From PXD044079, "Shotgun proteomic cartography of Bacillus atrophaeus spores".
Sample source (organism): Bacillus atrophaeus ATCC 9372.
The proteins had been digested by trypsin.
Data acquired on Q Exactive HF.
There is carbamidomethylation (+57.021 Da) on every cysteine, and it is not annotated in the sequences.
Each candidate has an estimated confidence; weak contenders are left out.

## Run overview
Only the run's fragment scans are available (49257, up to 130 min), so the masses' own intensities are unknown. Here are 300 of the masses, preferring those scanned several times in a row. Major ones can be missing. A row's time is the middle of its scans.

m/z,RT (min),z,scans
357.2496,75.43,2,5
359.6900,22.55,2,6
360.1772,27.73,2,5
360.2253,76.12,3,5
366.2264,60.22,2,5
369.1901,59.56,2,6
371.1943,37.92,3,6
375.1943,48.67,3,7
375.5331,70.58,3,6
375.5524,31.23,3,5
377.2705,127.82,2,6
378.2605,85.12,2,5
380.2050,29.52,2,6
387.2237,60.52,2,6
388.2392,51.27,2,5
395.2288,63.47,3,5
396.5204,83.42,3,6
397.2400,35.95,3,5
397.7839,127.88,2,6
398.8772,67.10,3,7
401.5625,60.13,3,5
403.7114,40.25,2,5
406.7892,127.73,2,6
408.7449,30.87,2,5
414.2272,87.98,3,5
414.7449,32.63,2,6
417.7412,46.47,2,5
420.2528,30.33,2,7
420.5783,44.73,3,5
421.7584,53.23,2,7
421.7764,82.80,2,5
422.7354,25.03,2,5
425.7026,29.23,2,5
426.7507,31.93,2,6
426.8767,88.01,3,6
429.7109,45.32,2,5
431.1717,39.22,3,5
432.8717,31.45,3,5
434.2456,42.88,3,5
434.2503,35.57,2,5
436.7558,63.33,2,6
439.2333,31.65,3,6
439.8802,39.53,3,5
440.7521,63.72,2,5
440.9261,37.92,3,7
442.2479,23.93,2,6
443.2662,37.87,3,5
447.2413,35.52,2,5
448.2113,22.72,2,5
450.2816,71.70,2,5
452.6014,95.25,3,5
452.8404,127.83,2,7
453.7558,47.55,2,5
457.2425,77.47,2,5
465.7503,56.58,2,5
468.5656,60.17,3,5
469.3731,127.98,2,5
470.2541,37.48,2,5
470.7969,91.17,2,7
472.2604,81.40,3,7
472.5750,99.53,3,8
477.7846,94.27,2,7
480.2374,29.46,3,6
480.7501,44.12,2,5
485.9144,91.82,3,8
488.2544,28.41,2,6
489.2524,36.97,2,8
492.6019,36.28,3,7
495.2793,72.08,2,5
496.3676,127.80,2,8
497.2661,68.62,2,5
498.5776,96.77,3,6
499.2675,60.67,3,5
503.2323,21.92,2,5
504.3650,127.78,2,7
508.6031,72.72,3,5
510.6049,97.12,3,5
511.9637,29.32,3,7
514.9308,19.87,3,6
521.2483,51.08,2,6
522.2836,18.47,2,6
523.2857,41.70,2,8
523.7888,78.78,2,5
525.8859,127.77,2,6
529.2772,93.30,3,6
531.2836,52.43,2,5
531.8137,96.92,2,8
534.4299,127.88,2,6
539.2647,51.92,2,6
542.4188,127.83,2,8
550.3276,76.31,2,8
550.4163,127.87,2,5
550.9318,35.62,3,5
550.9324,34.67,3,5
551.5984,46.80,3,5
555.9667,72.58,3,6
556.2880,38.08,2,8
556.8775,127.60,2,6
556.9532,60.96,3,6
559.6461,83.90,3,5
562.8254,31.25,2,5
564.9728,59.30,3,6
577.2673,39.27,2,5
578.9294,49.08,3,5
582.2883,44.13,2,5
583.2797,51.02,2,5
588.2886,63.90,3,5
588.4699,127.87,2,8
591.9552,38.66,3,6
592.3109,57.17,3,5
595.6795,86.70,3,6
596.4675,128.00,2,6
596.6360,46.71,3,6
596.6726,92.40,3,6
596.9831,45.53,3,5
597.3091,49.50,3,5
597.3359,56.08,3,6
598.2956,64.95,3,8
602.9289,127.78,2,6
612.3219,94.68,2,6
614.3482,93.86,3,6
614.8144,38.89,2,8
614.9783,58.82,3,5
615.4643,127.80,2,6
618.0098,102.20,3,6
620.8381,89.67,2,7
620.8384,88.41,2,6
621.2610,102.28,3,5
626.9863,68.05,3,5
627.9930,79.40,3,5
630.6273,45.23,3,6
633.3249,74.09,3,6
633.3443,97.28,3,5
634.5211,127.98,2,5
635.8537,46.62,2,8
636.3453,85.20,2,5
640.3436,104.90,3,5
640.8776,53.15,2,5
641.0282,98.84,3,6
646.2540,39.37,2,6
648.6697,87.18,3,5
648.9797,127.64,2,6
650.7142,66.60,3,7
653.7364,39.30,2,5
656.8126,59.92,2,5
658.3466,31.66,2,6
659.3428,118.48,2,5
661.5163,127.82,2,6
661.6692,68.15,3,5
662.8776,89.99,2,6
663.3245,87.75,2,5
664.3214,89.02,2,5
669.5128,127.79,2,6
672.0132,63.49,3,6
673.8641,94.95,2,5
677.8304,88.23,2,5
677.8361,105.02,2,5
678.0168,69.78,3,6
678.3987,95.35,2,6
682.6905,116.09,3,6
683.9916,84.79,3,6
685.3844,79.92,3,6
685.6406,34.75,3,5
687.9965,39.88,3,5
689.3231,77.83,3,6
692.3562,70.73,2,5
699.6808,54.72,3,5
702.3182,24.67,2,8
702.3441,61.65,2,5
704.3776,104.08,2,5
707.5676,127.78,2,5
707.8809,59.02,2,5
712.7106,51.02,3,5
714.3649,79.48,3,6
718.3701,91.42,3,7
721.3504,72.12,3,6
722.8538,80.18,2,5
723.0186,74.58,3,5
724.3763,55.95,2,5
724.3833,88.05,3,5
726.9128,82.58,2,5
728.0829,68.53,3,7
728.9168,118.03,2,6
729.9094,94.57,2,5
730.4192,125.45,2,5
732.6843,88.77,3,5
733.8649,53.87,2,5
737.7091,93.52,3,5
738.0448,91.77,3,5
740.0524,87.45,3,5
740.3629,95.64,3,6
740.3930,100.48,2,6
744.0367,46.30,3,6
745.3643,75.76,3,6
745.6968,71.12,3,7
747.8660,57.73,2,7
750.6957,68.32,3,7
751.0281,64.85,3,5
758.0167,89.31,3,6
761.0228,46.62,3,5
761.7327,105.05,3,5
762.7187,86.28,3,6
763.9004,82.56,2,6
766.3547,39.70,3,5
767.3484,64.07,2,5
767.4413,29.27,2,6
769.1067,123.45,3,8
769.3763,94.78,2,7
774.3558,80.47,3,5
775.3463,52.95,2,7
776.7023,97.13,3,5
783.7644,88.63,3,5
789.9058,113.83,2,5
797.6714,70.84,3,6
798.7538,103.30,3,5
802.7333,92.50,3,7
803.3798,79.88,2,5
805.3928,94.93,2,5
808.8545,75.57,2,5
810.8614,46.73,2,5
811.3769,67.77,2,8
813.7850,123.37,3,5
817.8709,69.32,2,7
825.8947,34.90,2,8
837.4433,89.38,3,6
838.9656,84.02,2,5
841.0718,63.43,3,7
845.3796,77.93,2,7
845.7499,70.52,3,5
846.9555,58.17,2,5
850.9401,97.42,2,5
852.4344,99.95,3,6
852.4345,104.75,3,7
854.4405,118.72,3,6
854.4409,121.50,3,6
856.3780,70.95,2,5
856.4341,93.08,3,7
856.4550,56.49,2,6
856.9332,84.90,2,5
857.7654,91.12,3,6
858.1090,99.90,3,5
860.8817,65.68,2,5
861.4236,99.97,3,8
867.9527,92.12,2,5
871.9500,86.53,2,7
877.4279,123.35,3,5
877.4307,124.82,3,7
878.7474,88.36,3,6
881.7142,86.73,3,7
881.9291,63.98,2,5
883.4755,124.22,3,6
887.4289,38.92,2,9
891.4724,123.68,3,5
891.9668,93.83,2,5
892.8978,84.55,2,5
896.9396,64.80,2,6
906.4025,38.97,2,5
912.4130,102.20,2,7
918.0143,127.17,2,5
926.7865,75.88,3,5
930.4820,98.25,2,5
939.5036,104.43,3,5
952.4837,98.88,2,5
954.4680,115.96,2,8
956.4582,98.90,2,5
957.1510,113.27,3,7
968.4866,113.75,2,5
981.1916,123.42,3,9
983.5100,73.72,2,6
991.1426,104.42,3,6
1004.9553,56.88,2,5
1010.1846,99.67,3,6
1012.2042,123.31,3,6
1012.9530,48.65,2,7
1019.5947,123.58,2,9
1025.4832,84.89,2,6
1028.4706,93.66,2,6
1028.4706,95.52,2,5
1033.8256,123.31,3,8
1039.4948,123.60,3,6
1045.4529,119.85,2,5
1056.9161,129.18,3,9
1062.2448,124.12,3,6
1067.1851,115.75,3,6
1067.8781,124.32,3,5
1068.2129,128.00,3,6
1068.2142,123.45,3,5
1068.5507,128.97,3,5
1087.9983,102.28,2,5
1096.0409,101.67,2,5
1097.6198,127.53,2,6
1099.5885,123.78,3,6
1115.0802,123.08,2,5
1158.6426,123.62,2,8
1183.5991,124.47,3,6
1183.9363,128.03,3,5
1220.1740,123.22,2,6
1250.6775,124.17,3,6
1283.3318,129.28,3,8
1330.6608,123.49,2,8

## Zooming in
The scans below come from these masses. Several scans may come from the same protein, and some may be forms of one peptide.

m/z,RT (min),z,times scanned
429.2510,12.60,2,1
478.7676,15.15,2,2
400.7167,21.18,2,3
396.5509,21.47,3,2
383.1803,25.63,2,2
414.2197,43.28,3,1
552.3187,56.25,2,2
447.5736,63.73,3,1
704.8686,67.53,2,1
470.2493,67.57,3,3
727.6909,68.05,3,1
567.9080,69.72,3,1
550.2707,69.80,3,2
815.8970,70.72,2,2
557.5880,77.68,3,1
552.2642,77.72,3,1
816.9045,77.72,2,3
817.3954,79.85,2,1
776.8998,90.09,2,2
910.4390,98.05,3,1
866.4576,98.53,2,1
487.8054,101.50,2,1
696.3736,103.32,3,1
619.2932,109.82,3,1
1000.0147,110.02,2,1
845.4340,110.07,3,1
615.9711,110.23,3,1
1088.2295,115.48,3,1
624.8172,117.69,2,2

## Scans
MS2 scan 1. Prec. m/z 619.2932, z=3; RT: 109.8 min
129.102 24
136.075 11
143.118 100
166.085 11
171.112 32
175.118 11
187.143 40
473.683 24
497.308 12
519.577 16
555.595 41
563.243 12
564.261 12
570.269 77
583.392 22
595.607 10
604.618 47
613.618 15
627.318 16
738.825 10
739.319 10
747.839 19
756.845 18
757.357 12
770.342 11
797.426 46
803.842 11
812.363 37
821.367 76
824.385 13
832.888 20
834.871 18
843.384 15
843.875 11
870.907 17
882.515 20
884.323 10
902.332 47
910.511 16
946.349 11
Fragment matches: 166.085 = y_1; 946.349 = y_9; 519.577 = y_14^3; 843.384 = y_15^2; 171.112 = b_2; 797.426 = b_7; 910.511 = b_8; 770.342 = y_14-17^2; 834.871 = y_15-17^2; 143.118 = a_2; 882.515 = a_8; 613.618 = prec-17^3
Peptide: AVENRLNIPFTPGEGGF, carrying a calcium ion in place of two protons (+37.947 Da) at an undetermined site
How sure: 40%
Not ruled out: nothing close
Protein: Spore coat protein (Inner coat) (BATR1942_17800, A0ABM5M2W8), if the peptide is right

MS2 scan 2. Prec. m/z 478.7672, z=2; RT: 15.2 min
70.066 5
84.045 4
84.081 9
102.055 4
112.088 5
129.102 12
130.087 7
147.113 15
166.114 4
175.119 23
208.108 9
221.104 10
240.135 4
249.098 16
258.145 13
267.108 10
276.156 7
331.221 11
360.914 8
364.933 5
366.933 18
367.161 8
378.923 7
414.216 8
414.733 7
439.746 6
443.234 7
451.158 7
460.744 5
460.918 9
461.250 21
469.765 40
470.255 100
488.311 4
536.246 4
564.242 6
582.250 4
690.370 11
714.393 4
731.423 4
Fragment matches: 175.119 = y_1; 331.221 = y_2; 731.423 = y_6; 414.733 = y_7^2; 443.234 = y_3-17; 714.393 = y_6-17; 208.108 = b_2-18; 367.161 = b_4-17; 469.765 = prec-18^2; 470.255 = prec-17^2; 70.066 = imm P; 84.045 = imm E-18; 102.055 = imm E; 112.088 = imm R-17
Peptide: QPSALERR
How sure: 95%
Not ruled out: nothing close
Protein: Spore coat protein (Inner coat) (BATR1942_17800, A0ABM5M2W8)

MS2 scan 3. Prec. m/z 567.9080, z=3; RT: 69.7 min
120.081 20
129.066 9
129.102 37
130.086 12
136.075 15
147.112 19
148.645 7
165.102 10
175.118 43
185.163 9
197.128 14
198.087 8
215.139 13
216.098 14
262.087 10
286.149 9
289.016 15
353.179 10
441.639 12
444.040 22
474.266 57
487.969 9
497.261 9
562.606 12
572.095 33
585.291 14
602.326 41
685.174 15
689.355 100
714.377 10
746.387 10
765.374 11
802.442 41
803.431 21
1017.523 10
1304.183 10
Fragment matches: 175.118 = y_1; 474.266 = y_4; 602.326 = y_5; 689.355 = y_6; 802.442 = y_7; 1017.523 = y_9; 262.087 = b_2; 444.040 = b_3; 572.095 = b_4; 685.174 = b_5; 286.149 = y_2-18; 585.291 = y_5-17; 198.087 = b_2-64; 216.098 = int SQ
Peptide: M[Oxidation]NEQISQLSQGIER with an iron(III) ion in place of three protons (+52.911 Da); the site is not settled
How sure: 90%
Not ruled out: nothing close
Protein: Spore coat protein (Inner coat) (BATR1942_17800, A0ABM5M2W8)

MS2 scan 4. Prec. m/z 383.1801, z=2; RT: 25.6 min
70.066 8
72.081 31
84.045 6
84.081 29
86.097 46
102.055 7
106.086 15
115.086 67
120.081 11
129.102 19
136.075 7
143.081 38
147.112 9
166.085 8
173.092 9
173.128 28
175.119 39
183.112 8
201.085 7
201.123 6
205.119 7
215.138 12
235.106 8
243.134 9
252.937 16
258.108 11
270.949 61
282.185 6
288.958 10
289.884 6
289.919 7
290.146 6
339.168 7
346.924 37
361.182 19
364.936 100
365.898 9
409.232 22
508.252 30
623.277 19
Fragment matches: 175.119 = y_1; 290.146 = y_2; 361.182 = y_3; 508.252 = y_4; 623.277 = y_5; 143.081 = b_2; 258.108 = b_3; 115.086 = a_2; 120.081 = imm F
Peptide: AADFADR
How sure: 99%
Not ruled out: nothing close
Protein: N-acetylmuramoyl-L-alanine amidase (BATR1942_06515, A0ABM5LWM4)

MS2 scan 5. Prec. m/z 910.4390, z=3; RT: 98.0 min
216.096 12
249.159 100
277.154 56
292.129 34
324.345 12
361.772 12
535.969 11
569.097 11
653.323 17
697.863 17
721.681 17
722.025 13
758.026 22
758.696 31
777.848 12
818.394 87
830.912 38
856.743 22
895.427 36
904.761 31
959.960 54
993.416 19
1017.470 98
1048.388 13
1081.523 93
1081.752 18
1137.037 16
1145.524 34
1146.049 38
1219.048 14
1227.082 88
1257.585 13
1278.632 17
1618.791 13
Fragment matches: 653.323 = y_5; 697.863 = y_11^2; 830.912 = y_13^2; 895.427 = y_14^2; 959.960 = y_15^2; 1017.470 = y_16^2; 1081.523 = y_17^2; 1227.082 = y_19^2; 818.394 = y_19^3; 277.154 = b_2; 1137.037 = y_18-17^2; 249.159 = a_2; 904.761 = prec-17^3; 292.129 = int YQ
Peptide: YIYQKDEEHELRETLESYIDR
How sure: 90%
Not ruled out: nothing close
Protein: Spore photoproduct lyase (BATR1942_04730, A0ABM5LVC8)

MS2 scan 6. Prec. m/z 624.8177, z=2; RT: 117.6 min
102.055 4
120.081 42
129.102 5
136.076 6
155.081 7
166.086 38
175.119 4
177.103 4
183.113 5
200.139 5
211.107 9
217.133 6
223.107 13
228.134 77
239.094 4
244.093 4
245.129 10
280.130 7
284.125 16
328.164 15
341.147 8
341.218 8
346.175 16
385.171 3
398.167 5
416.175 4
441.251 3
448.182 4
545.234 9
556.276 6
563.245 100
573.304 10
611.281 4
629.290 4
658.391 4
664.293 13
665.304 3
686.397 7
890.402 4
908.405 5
Fragment matches: 166.086 = y_1; 223.107 = y_2; 280.130 = y_3; 563.245 = y_6; 664.293 = y_7; 908.405 = y_9; 228.134 = b_2; 341.218 = b_3; 448.182 = y_5-18; 545.234 = y_6-18; 890.402 = y_9-18; 211.107 = b_2-17; 200.139 = a_2; 155.081 = int PG; 217.133 = int PF-28; 244.093 = int GEG; 245.129 = int PF; 284.125 = int PGE; 328.164 = int PFT-18; 341.147 = int PGEG; 346.175 = int PFT; 385.171 = int TPGE; 398.167 = int PGEGG; 629.290 = int PFTPGE; 102.055 = imm E; 120.081 = imm F
Peptide: LNIPFTPGEGGF
How sure: 99%
Not ruled out: nothing close
Protein: Spore coat protein (Inner coat) (BATR1942_17800, A0ABM5M2W8)

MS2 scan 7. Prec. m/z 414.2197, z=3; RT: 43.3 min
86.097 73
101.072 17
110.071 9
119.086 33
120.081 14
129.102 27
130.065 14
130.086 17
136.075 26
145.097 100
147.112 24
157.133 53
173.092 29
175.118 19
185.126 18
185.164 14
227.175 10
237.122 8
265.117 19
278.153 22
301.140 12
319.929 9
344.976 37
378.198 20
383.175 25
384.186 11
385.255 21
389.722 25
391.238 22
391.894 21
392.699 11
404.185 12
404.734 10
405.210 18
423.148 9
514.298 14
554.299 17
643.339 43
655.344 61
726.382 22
Fragment matches: no assignments
Peptide: not identified

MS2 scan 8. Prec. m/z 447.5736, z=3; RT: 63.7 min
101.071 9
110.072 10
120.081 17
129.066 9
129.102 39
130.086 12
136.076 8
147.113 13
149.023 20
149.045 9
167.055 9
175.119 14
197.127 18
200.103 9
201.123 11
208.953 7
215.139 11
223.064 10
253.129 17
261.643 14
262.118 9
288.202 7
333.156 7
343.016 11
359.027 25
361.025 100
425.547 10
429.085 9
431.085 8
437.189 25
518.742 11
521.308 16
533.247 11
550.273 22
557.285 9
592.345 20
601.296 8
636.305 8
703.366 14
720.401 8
Fragment matches: 147.113 = y_1; 521.308 = y_4; 592.345 = y_5; 720.401 = y_6; 437.189 = b_5; 550.273 = b_6; 129.102 = y_1-18; 130.086 = y_1-17; 533.247 = b_6-17; 333.156 = int AFN; 101.071 = imm Q; 110.072 = imm H; 120.081 = imm F
Peptide: GHANGLAQAFNLK
How sure: 99%
Not ruled out: nothing close
Protein: N-acetylmuramoyl-L-alanine amidase (BATR1942_06515, A0ABM5LWM4)

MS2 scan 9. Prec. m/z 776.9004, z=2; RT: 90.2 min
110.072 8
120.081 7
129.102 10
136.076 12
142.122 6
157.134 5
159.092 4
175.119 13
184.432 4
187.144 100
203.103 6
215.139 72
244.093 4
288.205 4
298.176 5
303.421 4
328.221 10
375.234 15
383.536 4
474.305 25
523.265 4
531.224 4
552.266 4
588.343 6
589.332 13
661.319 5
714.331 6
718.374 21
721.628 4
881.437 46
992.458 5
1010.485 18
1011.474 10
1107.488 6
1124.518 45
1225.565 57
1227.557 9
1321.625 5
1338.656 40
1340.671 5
Fragment matches: 175.119 = y_1; 288.205 = y_2; 375.234 = y_3; 474.305 = y_4; 589.332 = y_5; 718.374 = y_6; 881.437 = y_7; 1010.485 = y_8; 1124.518 = y_9; 1225.565 = y_10; 1338.656 = y_11; 215.139 = b_2; 328.221 = b_3; 992.458 = y_8-18; 1107.488 = y_9-17; 1321.625 = y_11-17; 661.319 = y_11-17^2; 187.144 = a_2; 244.093 = int NE; 136.076 = imm Y
Peptide: TILTNEYEDVSLR
How sure: 99%
Not ruled out: nothing close
Protein: N-acetylmuramoyl-L-alanine amidase (BATR1942_06515, A0ABM5LWM4)

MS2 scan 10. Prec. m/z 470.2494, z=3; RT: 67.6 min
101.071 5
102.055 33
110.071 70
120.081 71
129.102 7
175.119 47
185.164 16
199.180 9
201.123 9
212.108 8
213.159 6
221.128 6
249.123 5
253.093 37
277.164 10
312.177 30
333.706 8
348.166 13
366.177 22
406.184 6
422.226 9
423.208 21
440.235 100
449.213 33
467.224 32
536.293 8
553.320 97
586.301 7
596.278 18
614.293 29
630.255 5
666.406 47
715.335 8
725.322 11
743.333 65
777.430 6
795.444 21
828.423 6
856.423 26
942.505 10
Fragment matches: 175.119 = y_1; 312.177 = y_2; 440.235 = y_3; 553.320 = y_4; 277.164 = y_4^2; 666.406 = y_5; 333.706 = y_5^2; 795.444 = y_6; 253.093 = b_2; 366.177 = b_3; 467.224 = b_4; 614.293 = b_5; 743.333 = b_6; 856.423 = b_7; 422.226 = y_3-18; 423.208 = y_3-17; 212.108 = y_3-17^2; 536.293 = y_4-17; 777.430 = y_6-18; 348.166 = b_3-18; 449.213 = b_4-18; 596.278 = b_5-18; 725.322 = b_6-18; 586.301 = a_5; 715.335 = a_6; 828.423 = a_7; 221.128 = int TF-28; 249.123 = int TF; 101.071 = imm Q; 102.055 = imm E; 110.071 = imm H; 120.081 = imm F
Peptide: HDITFELIQHR
How sure: 99%
Not ruled out: nothing close
Protein: Spore photoproduct lyase (BATR1942_04730, A0ABM5LVC8)

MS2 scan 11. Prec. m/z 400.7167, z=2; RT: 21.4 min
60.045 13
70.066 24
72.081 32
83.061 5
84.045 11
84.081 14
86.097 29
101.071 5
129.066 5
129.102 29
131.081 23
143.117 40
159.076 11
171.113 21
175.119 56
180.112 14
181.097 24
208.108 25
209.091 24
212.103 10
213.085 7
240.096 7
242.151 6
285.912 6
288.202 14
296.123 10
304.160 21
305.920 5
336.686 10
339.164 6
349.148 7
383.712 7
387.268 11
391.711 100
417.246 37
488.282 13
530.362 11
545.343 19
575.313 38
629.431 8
Against scan 2, this peptide measures about 156.10 Da lighter. Recurring here: that scan's y_1. Moved by the same mass, divided by the ion's charge: scan 2's y_6 to 575.313 (y_5 here), y_7^2 to 336.686 (y_6^2 here).
Fragment matches: 175.119 = y_1; 304.160 = y_2; 417.246 = y_3; 488.282 = y_4; 575.313 = y_5; 336.686 = y_6^2; 208.108 = b_2-18; 209.091 = b_2-17; 296.123 = b_3-17; 101.071 = a_1; 391.711 = prec-18^2; 131.081 = int SA-28; 159.076 = int SA; 60.045 = imm S; 70.066 = imm P; 84.045 = imm E-18; 86.097 = imm L/I
Peptide: QPSALER
How sure: 99%
Not ruled out: nothing close
Protein: Spore coat protein (Inner coat) (BATR1942_17800, A0ABM5M2W8)

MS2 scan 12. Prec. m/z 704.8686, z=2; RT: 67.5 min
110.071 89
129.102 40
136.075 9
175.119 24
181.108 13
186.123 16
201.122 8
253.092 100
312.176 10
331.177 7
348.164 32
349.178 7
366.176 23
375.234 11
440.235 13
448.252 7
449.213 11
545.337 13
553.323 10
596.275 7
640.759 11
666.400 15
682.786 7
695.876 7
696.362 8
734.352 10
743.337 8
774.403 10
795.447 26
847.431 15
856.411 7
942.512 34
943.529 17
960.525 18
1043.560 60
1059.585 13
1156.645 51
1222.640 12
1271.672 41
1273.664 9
Same neutral mass as scan 10, at another charge and at about the same time. The peaks in common include scan 10's b_6, b_7, y_1, y_2, y_3, y_4, y_5 and y_6.
Fragment matches: 175.119 = y_1; 312.176 = y_2; 440.235 = y_3; 553.323 = y_4; 666.400 = y_5; 795.447 = y_6; 942.512 = y_7; 1043.560 = y_8; 1156.645 = y_9; 1271.672 = y_10; 253.092 = b_2; 366.176 = b_3; 743.337 = b_6; 856.411 = b_7; 348.164 = b_3-18; 449.213 = b_4-18; 596.275 = b_5-18; 696.362 = prec-17^2; 110.071 = imm H
Peptide: HDITFELIQHR
How sure: 99%
Not ruled out: nothing close
Protein: Spore photoproduct lyase (BATR1942_04730, A0ABM5LVC8)

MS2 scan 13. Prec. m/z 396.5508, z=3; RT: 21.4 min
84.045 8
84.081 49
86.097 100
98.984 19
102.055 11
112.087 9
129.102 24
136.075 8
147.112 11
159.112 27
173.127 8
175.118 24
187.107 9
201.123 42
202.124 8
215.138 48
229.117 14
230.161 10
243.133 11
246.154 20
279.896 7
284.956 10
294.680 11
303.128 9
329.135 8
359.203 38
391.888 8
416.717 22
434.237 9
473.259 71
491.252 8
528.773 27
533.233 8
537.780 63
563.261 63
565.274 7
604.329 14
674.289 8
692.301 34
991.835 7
Fragment matches: 175.118 = y_1; 230.161 = y_3^2; 294.680 = y_4^2; 359.203 = y_5^2; 416.717 = y_6^2; 473.259 = y_7^2; 537.780 = y_8^2; 243.133 = b_2; 528.773 = y_8-18^2; 215.138 = a_2; 201.123 = int LD-28; 229.117 = int LD; 84.045 = imm E-18; 84.081 = imm K-17; 86.097 = imm L/I; 102.055 = imm E; 112.087 = imm R-17; 202.124 = int LD-28 13C
Peptide: LELDEEKRR
How sure: 99%
Not ruled out: nothing close
Protein: Spore photoproduct lyase (BATR1942_04730, A0ABM5LVC8)

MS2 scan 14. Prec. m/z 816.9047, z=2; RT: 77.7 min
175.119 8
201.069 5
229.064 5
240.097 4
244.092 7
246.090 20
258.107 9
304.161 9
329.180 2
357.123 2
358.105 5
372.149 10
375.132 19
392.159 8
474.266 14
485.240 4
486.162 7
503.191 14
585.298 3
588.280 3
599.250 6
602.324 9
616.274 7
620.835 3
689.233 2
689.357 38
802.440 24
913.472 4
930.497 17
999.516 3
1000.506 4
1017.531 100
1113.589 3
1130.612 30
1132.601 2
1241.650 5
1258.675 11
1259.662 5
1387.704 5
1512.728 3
Relative to scan 3, this peptide measures about 68.91 Da lighter. Recurring here: that scan's y_1, y_4, y_5, y_6, y_7 and y_9. Shifted by that mass: that scan's b_3 to 375.132, b_4 to 503.191, b_5 to 616.274.
Fragment matches: 175.119 = y_1; 304.161 = y_2; 474.266 = y_4; 602.324 = y_5; 689.357 = y_6; 802.440 = y_7; 930.497 = y_8; 1017.531 = y_9; 1130.612 = y_10; 1258.675 = y_11; 1387.704 = y_12; 246.090 = b_2; 375.132 = b_3; 503.191 = b_4; 616.274 = b_5; 585.298 = y_5-17; 913.472 = y_8-17; 999.516 = y_9-18; 1000.506 = y_9-17; 1113.589 = y_10-17; 1241.650 = y_11-17; 620.835 = y_11-18^2; 229.064 = b_2-17; 357.123 = b_3-18; 358.105 = b_3-17; 486.162 = b_4-17; 599.250 = b_5-17; 588.280 = a_5; 240.097 = int EQ-18; 244.092 = int NE; 258.107 = int EQ; 329.180 = int QIS; 372.149 = int NEQ
Peptide: MNEQISQLSQGIER
How sure: 99%
Not ruled out: nothing close
Protein: Spore coat protein (Inner coat) (BATR1942_17800, A0ABM5M2W8)

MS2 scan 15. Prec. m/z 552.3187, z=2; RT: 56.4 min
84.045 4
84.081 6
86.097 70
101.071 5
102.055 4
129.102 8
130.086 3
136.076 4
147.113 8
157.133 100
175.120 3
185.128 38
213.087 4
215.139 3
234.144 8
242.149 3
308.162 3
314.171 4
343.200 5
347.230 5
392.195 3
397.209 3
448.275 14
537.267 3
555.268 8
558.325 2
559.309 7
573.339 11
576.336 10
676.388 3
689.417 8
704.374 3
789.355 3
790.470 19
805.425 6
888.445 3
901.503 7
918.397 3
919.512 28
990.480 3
Fragment matches: 147.113 = y_1; 234.144 = y_2; 347.230 = y_3; 448.275 = y_4; 576.336 = y_5; 689.417 = y_6; 790.470 = y_7; 919.512 = y_8; 185.128 = b_2; 314.171 = b_3; 129.102 = y_1-18; 130.086 = y_1-17; 558.325 = y_5-18; 559.309 = y_5-17; 901.503 = y_8-18; 397.209 = b_4-18; 157.133 = a_2; 215.139 = int TI; 242.149 = int IQ; 343.200 = int TIQ; 84.045 = imm E-18; 84.081 = imm K-17; 86.097 = imm L/I; 101.071 = imm Q; 102.055 = imm E
Peptide: AIETIQTISK
How sure: 99%
Not ruled out: nothing close
Protein: Methylenetetrahydrofolate--tRNA-(uracil-5-)-methyltransferase TrmFO (trmFO, A0ABN3Z854)

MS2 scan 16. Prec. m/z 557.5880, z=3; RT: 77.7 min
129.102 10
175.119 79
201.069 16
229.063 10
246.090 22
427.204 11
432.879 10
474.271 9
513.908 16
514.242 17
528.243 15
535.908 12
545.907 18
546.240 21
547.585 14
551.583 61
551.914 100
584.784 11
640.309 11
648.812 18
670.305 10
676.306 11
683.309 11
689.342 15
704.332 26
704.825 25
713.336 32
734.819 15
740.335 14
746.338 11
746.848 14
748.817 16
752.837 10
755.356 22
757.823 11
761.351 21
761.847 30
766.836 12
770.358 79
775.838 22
Fragment matches: 175.119 = y_1; 528.243 = y_9^2; 584.784 = y_10^2; 648.812 = y_11^2; 432.879 = y_11^3; 713.336 = y_12^2; 770.358 = y_13^2; 513.908 = y_13^3; 246.090 = b_2; 704.332 = y_12-18^2; 704.825 = y_12-17^2; 761.351 = y_13-18^2; 761.847 = y_13-17^2; 229.063 = b_2-17; 551.583 = prec-18^3; 551.914 = prec-17^3; 514.242 = y_13^3 13C
Peptide: MNEQISQLSQGIER with a calcium ion in place of two protons (+37.947 Da); the site is not settled
How sure: 30%
Not ruled out: nothing close
Protein: Spore coat protein (Inner coat) (BATR1942_17800, A0ABM5M2W8), if the peptide is right

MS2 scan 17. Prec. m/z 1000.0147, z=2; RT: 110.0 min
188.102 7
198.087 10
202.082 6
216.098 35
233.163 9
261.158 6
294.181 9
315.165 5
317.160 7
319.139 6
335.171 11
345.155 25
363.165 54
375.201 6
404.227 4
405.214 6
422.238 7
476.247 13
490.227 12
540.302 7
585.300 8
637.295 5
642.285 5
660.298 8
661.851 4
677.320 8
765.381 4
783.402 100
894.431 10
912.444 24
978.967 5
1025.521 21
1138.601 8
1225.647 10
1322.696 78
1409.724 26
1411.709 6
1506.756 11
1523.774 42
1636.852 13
Fragment matches: 294.181 = y_2; 422.238 = y_3; 585.300 = y_4; 783.402 = y_6; 912.444 = y_7; 1025.521 = y_8; 1138.601 = y_9; 1225.647 = y_10; 1322.696 = y_11; 661.851 = y_11^2; 1409.724 = y_12; 1523.774 = y_13; 1636.852 = y_14; 216.098 = b_2; 363.165 = b_3; 476.247 = b_4; 677.320 = b_6; 404.227 = y_3-18; 405.214 = y_3-17; 894.431 = y_7-18; 1506.756 = y_13-17; 198.087 = b_2-18; 345.155 = b_3-18; 660.298 = b_6-17; 188.102 = a_2; 335.171 = a_3; 202.082 = int NS; 233.163 = int FI-28; 261.158 = int FI; 315.165 = int INS; 375.201 = int FIN; 490.227 = int PTYQ; 540.302 = int PSLLE; 637.295 = int PTYQF
Peptide: NTFINSPSLLEPTYQFK
How sure: 99%
Not ruled out: nothing close
Protein: Methylenetetrahydrofolate--tRNA-(uracil-5-)-methyltransferase TrmFO (trmFO, A0ABN3Z854)

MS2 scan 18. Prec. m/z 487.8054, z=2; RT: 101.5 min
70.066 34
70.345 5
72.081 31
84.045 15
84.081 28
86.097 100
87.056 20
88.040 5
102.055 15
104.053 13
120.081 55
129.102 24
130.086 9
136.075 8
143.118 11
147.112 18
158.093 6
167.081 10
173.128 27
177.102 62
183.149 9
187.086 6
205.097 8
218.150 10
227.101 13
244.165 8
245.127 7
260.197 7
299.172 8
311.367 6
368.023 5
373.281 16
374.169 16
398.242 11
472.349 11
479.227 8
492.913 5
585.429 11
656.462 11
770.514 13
Fragment matches: 147.112 = y_1; 260.197 = y_2; 373.281 = y_3; 472.349 = y_4; 585.429 = y_5; 656.462 = y_6; 770.514 = y_7; 205.097 = b_2; 129.102 = y_1-18; 130.086 = y_1-17; 187.086 = b_2-18; 177.102 = a_2; 299.172 = int NAI; 398.242 = int NAIV; 72.081 = imm V; 84.081 = imm K-17; 86.097 = imm L/I; 87.056 = imm N; 120.081 = imm F
Peptide: GFNAIVLLK
How sure: 99%
Not ruled out: nothing close
Protein: N-acetylmuramoyl-L-alanine amidase (BATR1942_06515, A0ABM5LWM4)

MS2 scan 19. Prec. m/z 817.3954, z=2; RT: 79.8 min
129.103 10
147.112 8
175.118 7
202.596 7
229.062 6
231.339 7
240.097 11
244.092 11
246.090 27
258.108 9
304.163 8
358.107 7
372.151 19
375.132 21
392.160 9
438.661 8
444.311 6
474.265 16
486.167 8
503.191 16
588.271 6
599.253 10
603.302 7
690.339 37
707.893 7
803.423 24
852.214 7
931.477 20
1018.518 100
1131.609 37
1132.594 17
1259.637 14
Against scan 14, this peptide measures about 0.98 Da heavier. Shared peaks include scan 14's b_2, b_3, b_4, y_1, y_2 and y_4. Shifted by that mass: scan 14's y_5 to 603.302, y_6 to 690.339, y_7 to 803.423, y_8 to 931.477, y_9 to 1018.518.
Fragment matches: 175.118 = y_1; 304.163 = y_2; 474.265 = y_4; 603.302 = y_5; 690.339 = y_6; 803.423 = y_7; 931.477 = y_8; 1018.518 = y_9; 1131.609 = y_10; 246.090 = b_2; 375.132 = b_3; 503.191 = b_4; 229.062 = b_2-17; 358.107 = b_3-17; 486.167 = b_4-17; 599.253 = b_5-17; 240.097 = int EQ-18; 244.092 = int NE; 258.108 = int EQ; 372.151 = int NEQ
Peptide: MNEQISQLSQ[Deamidated]GIER
How sure: 99%
Not ruled out: nothing close
Protein: Spore coat protein (Inner coat) (BATR1942_17800, A0ABM5M2W8)

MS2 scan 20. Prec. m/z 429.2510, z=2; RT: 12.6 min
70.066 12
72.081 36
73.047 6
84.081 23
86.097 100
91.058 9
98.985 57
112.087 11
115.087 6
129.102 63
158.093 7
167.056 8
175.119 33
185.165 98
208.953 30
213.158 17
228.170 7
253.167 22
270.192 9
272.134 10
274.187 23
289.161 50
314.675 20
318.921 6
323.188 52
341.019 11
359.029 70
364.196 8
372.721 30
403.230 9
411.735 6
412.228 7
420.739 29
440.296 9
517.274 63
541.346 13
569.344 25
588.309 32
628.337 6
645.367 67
Fragment matches: 175.119 = y_1; 289.161 = y_2; 517.274 = y_4; 588.309 = y_5; 270.192 = b_2; 440.296 = b_4; 569.344 = b_5; 158.093 = y_1-17; 272.134 = y_2-17; 364.196 = y_6-17^2; 253.167 = b_2-17; 541.346 = a_5; 420.739 = prec-17^2; 72.081 = imm V; 86.097 = imm L/I; 112.087 = imm R-17
Peptide: LRAVENR
How sure: 99%
Not ruled out: nothing close
Protein: Spore coat protein (Inner coat) (BATR1942_17800, A0ABM5M2W8)

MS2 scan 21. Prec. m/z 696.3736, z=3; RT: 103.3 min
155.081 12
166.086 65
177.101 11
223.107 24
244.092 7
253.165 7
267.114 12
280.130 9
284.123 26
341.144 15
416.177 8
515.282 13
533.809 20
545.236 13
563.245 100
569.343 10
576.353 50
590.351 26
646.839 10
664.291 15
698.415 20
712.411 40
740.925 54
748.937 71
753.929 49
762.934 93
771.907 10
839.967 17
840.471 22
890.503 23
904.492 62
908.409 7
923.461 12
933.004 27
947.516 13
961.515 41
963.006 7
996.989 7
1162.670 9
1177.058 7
Relative to scan 6, the neutral mass is about 838.48 Da heavier. Recurring here: that scan's y_1, y_2, y_3, y_6, y_7 and y_9.
Fragment matches: 166.086 = y_1; 223.107 = y_2; 280.130 = y_3; 563.245 = y_6; 664.291 = y_7; 908.409 = y_9; 569.343 = b_5; 533.809 = b_9^2; 590.351 = b_10^2; 712.411 = b_12^2; 762.934 = b_13^2; 839.967 = b_15^2; 904.492 = b_16^2; 933.004 = b_17^2; 961.515 = b_18^2; 545.236 = y_6-18; 253.165 = b_2-17; 1162.670 = b_10-17; 753.929 = b_13-18^2; 155.081 = int PG; 244.092 = int EN; 284.123 = int PGE; 341.144 = int PGEG; 840.471 = b_15^2 13C
Peptide: LRAVENRLNIPFTPGEGGF
How sure: 99%
Not ruled out: nothing close
Protein: Spore coat protein (Inner coat) (BATR1942_17800, A0ABM5M2W8)

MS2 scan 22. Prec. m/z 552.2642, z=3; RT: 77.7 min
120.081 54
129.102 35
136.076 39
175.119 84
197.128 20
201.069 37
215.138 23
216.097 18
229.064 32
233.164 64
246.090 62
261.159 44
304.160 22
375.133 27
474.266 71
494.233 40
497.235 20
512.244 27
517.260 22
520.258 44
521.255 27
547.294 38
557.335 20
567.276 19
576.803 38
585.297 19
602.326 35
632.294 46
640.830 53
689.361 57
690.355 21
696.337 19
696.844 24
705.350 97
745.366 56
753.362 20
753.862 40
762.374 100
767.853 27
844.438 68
Fragment matches: no assignments
Peptide: not identified

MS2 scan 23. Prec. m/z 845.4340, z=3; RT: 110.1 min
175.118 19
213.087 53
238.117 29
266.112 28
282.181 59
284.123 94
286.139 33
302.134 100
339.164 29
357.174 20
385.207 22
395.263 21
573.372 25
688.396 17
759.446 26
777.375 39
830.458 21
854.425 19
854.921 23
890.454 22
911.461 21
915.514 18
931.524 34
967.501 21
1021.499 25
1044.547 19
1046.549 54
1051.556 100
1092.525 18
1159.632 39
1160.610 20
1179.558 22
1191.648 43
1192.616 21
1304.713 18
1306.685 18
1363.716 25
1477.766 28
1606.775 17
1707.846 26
Fragment matches: 573.372 = y_5; 688.396 = y_6; 759.446 = y_7; 830.458 = y_8; 931.524 = y_9; 1046.549 = y_10; 1159.632 = y_11; 1306.685 = y_12; 1363.716 = y_13; 1477.766 = y_14; 1707.846 = y_16; 854.425 = y_16^2; 967.501 = y_18^2; 1051.556 = y_20^2; 302.134 = b_3; 213.087 = b_2-18; 284.123 = b_3-18; 282.181 = int PAL; 395.263 = int PALL; 854.921 = y_16^2 13C
Peptide: ETAMPALLTENGFIDTAADANKLK
How sure: 99%
Not ruled out: nothing close
Protein: N-acetylmuramoyl-L-alanine amidase (BATR1942_06515, A0ABM5LWM4)

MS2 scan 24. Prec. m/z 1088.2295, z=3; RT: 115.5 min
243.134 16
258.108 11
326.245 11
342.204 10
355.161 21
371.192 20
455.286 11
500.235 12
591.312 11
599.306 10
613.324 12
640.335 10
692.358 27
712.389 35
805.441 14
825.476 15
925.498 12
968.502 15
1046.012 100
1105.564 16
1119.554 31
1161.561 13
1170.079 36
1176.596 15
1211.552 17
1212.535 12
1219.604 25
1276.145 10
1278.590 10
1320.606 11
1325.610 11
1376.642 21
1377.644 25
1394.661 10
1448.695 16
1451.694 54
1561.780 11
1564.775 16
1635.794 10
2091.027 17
Fragment matches: 591.312 = y_5; 692.358 = y_6; 805.441 = y_7; 968.502 = y_8; 1105.564 = y_9; 1176.596 = y_10; 1394.661 = y_12; 1451.694 = y_13; 1564.775 = y_14; 1635.794 = y_15; 2091.027 = y_19; 1046.012 = y_19^2; 1119.554 = y_20^2; 1170.079 = y_21^2; 1219.604 = y_22^2; 1276.145 = y_23^2; 326.245 = b_3; 455.286 = b_4; 712.389 = b_6; 825.476 = b_7; 1376.642 = y_12-18; 1377.644 = y_12-17; 1161.561 = y_21-17^2; 243.134 = int LE; 258.108 = int EQ; 342.204 = int VLE; 355.161 = int PQE; 371.192 = int LEQ; 500.235 = int LEQE; 640.335 = int PQETAI
Peptide: LVLEQELVTFPQETAIGSMAHYITTTNQK
How sure: 99%
Not ruled out: nothing close
Protein: Methylenetetrahydrofolate--tRNA-(uracil-5-)-methyltransferase TrmFO (trmFO, A0ABN3Z854)

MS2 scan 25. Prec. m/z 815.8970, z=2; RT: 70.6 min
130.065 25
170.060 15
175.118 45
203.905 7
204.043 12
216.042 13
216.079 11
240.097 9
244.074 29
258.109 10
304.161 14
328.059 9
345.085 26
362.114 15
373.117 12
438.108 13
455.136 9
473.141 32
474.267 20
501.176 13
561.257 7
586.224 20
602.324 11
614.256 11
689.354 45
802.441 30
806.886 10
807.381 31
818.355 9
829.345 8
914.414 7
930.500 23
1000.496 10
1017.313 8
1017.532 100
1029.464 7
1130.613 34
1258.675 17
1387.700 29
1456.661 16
Fragment matches: no assignments
Peptide: no reliable match

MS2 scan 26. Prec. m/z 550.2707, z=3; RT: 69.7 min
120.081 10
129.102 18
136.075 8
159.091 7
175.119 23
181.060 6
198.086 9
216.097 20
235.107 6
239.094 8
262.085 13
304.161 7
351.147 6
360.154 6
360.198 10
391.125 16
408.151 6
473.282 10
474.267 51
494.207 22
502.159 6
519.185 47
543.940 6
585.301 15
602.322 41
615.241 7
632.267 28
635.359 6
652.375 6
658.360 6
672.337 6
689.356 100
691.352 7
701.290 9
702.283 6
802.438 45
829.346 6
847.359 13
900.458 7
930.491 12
Against scan 14, the neutral mass is about 16.00 Da heavier. Recurring here: that scan's y_1, y_2, y_4, y_5, y_6, y_7 and y_8. Moved by the same mass: scan 14's b_2 to 262.085, b_3 to 391.125, b_4 to 519.185, b_5 to 632.267.
Fragment matches: 175.119 = y_1; 304.161 = y_2; 474.267 = y_4; 602.322 = y_5; 689.356 = y_6; 802.438 = y_7; 930.491 = y_8; 262.085 = b_2; 391.125 = b_3; 519.185 = b_4; 632.267 = b_5; 847.359 = b_7; 585.301 = y_5-17; 198.086 = b_2-64; 502.159 = b_4-17; 615.241 = b_5-17; 701.290 = b_6-18; 829.346 = b_7-18; 216.097 = int SQ
Peptide: M[Oxidation]NEQISQLSQGIER
How sure: 99%
Not ruled out: nothing close
Protein: Spore coat protein (Inner coat) (BATR1942_17800, A0ABM5M2W8)

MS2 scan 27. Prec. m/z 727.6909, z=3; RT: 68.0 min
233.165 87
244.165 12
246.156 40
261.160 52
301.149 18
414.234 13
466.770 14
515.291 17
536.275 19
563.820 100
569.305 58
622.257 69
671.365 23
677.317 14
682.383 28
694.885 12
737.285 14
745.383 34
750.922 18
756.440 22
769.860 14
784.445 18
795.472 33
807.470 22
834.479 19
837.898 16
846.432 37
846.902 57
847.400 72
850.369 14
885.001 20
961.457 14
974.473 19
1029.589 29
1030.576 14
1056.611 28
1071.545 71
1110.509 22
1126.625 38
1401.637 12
Fragment matches: 745.383 = y_7; 846.432 = y_8; 974.473 = y_10; 1071.545 = y_11; 536.275 = y_11^2; 1401.637 = y_15; 769.860 = y_16^2; 846.902 = y_18^2; 261.160 = b_2; 1110.509 = b_11; 837.898 = y_18-18^2; 233.165 = a_2; 847.400 = y_18^2 13C
Peptide: IFIDPGHGGTDPGATGNGLQEK
How sure: 90%
Not ruled out: nothing close
Protein: N-acetylmuramoyl-L-alanine amidase (BATR1942_06515, A0ABM5LWM4)
Apparently also in the isolation window: KGDITGVIGSKPPHILPPEAR [z=3] - 246.156 = y_2; 301.149 = b_3; 414.234 = b_4; 569.305 = y_5; 682.383 = y_6; 795.472 = y_7; 1029.589 = y_9; 1056.611 = b_11

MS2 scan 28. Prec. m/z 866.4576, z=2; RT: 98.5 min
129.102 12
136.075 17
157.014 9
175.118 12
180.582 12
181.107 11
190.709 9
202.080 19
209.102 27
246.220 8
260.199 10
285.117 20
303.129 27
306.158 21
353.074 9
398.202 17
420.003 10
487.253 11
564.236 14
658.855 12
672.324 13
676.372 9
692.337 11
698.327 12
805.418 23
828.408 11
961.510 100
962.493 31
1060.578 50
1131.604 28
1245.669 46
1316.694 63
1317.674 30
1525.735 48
Fragment matches: 175.118 = y_1; 306.158 = y_2; 564.236 = y_4; 692.337 = y_5; 805.418 = y_6; 961.510 = y_8; 1060.578 = y_9; 1131.604 = y_10; 1245.669 = y_11; 1316.694 = y_12; 658.855 = y_12^2; 202.080 = b_2; 303.129 = b_3; 487.253 = b_5; 672.324 = b_7; 828.408 = b_9; 285.117 = b_3-18; 398.202 = b_4-18
Peptide: SNTLANAVGVLKEEMR
How sure: 99%
Not ruled out: nothing close
Protein: Methylenetetrahydrofolate--tRNA-(uracil-5-)-methyltransferase TrmFO (trmFO, A0ABN3Z854)

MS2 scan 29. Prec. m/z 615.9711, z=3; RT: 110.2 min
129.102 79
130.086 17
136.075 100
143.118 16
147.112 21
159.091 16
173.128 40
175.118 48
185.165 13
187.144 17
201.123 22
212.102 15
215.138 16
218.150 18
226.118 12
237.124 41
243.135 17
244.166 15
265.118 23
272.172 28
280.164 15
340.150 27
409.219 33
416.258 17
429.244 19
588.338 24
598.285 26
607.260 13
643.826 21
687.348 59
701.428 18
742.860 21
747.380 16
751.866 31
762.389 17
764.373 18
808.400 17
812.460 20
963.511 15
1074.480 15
Fragment matches: 147.112 = y_1; 218.150 = y_2; 429.244 = y_4; 643.826 = y_10^2; 687.348 = y_11^2; 751.866 = y_12^2; 808.400 = y_13^2; 129.102 = y_1-18; 130.086 = y_1-17; 201.123 = y_2-17; 742.860 = y_12-18^2; 136.075 = imm Y
Peptide: ETLESYIDRYFPNAK
How sure: 99%
Not ruled out: nothing close
Protein: Spore photoproduct lyase (BATR1942_04730, A0ABM5LVC8)

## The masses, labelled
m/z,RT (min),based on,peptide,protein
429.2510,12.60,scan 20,LRAVENR,Spore coat protein (Inner coat) (A0ABM5M2W8)
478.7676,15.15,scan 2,QPSALERR,Spore coat protein (Inner coat) (A0ABM5M2W8)
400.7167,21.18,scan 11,QPSALER,Spore coat protein (Inner coat) (A0ABM5M2W8)
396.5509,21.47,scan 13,LELDEEKRR,Spore photoproduct lyase (A0ABM5LVC8)
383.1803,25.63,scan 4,AADFADR,N-acetylmuramoyl-L-alanine amidase (A0ABM5LWM4)
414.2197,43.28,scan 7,unlabelled,-
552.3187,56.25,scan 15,AIETIQTISK,trmFO
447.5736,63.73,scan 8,GHANGLAQAFNLK,N-acetylmuramoyl-L-alanine amidase (A0ABM5LWM4)
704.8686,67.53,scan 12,HDITFELIQHR,Spore photoproduct lyase (A0ABM5LVC8)
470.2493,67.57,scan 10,HDITFELIQHR,Spore photoproduct lyase (A0ABM5LVC8)
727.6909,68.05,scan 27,IFIDPGHGGTDPGATGNGLQEK,N-acetylmuramoyl-L-alanine amidase (A0ABM5LWM4)
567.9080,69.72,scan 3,"M[Oxidation]NEQISQLSQGIER, carrying an iron(III) ion in place of three protons (+52.911 Da) at an undetermined site",Spore coat protein (Inner coat) (A0ABM5M2W8)
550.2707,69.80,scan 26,M[Oxidation]NEQISQLSQGIER,Spore coat protein (Inner coat) (A0ABM5M2W8)
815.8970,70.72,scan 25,unlabelled,-
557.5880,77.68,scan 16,"MNEQISQLSQGIER plus a calcium ion in place of two protons (+37.947 Da), site not determined (only a guess)","Spore coat protein (Inner coat) (A0ABM5M2W8), if the peptide is right"
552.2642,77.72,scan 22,unlabelled,-
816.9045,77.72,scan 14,MNEQISQLSQGIER,Spore coat protein (Inner coat) (A0ABM5M2W8)
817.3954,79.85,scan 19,MNEQISQLSQ[Deamidated]GIER,Spore coat protein (Inner coat) (A0ABM5M2W8)
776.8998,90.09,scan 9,TILTNEYEDVSLR,N-acetylmuramoyl-L-alanine amidase (A0ABM5LWM4)
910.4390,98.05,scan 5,YIYQKDEEHELRETLESYIDR,Spore photoproduct lyase (A0ABM5LVC8)
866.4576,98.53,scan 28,SNTLANAVGVLKEEMR,trmFO
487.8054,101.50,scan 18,GFNAIVLLK,N-acetylmuramoyl-L-alanine amidase (A0ABM5LWM4)
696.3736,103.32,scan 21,LRAVENRLNIPFTPGEGGF,Spore coat protein (Inner coat) (A0ABM5M2W8)
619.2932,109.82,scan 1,AVENRLNIPFTPGEGGF + a calcium ion in place of two protons (+37.947 Da) (site open) (only a guess),"Spore coat protein (Inner coat) (A0ABM5M2W8), if the peptide is right"
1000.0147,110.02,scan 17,NTFINSPSLLEPTYQFK,trmFO
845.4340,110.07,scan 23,ETAMPALLTENGFIDTAADANKLK,N-acetylmuramoyl-L-alanine amidase (A0ABM5LWM4)
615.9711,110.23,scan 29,ETLESYIDRYFPNAK,Spore photoproduct lyase (A0ABM5LVC8)
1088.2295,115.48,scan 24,LVLEQELVTFPQETAIGSMAHYITTTNQK,trmFO
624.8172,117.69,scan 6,LNIPFTPGEGGF,Spore coat protein (Inner coat) (A0ABM5M2W8)

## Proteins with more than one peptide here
- Scans 2, 3, 6, 11, 14, 19, 20, 21 and 26: 6 peptides of Spore coat protein (Inner coat) (BATR1942_17800, A0ABM5M2W8). These scans cover residues 40-47, 79-92 and 104-122 of its 122 residues. Scans 1 and 16 may belong here too.
- Scans 4, 8, 9, 18, 23 and 27: 6 peptides of N-acetylmuramoyl-L-alanine amidase (BATR1942_06515, A0ABM5LWM4). These scans cover residues 4-25, 37-49, 114-120, 132-155, 166-178 and 210-218 of its 254 residues.
- Scans 5, 10, 12, 13 and 29: 4 peptides of Spore photoproduct lyase (BATR1942_04730, A0ABM5LVC8). These scans cover residues 264-274, 292-300 and 311-337 of its 342 residues.
- Scans 15, 17, 24 and 28: 4 peptides of Methylenetetrahydrofolate--tRNA-(uracil-5-)-methyltransferase TrmFO (trmFO, A0ABN3Z854). These scans cover residues 59-74, 313-329, 363-391 and 424-433 of its 435 residues.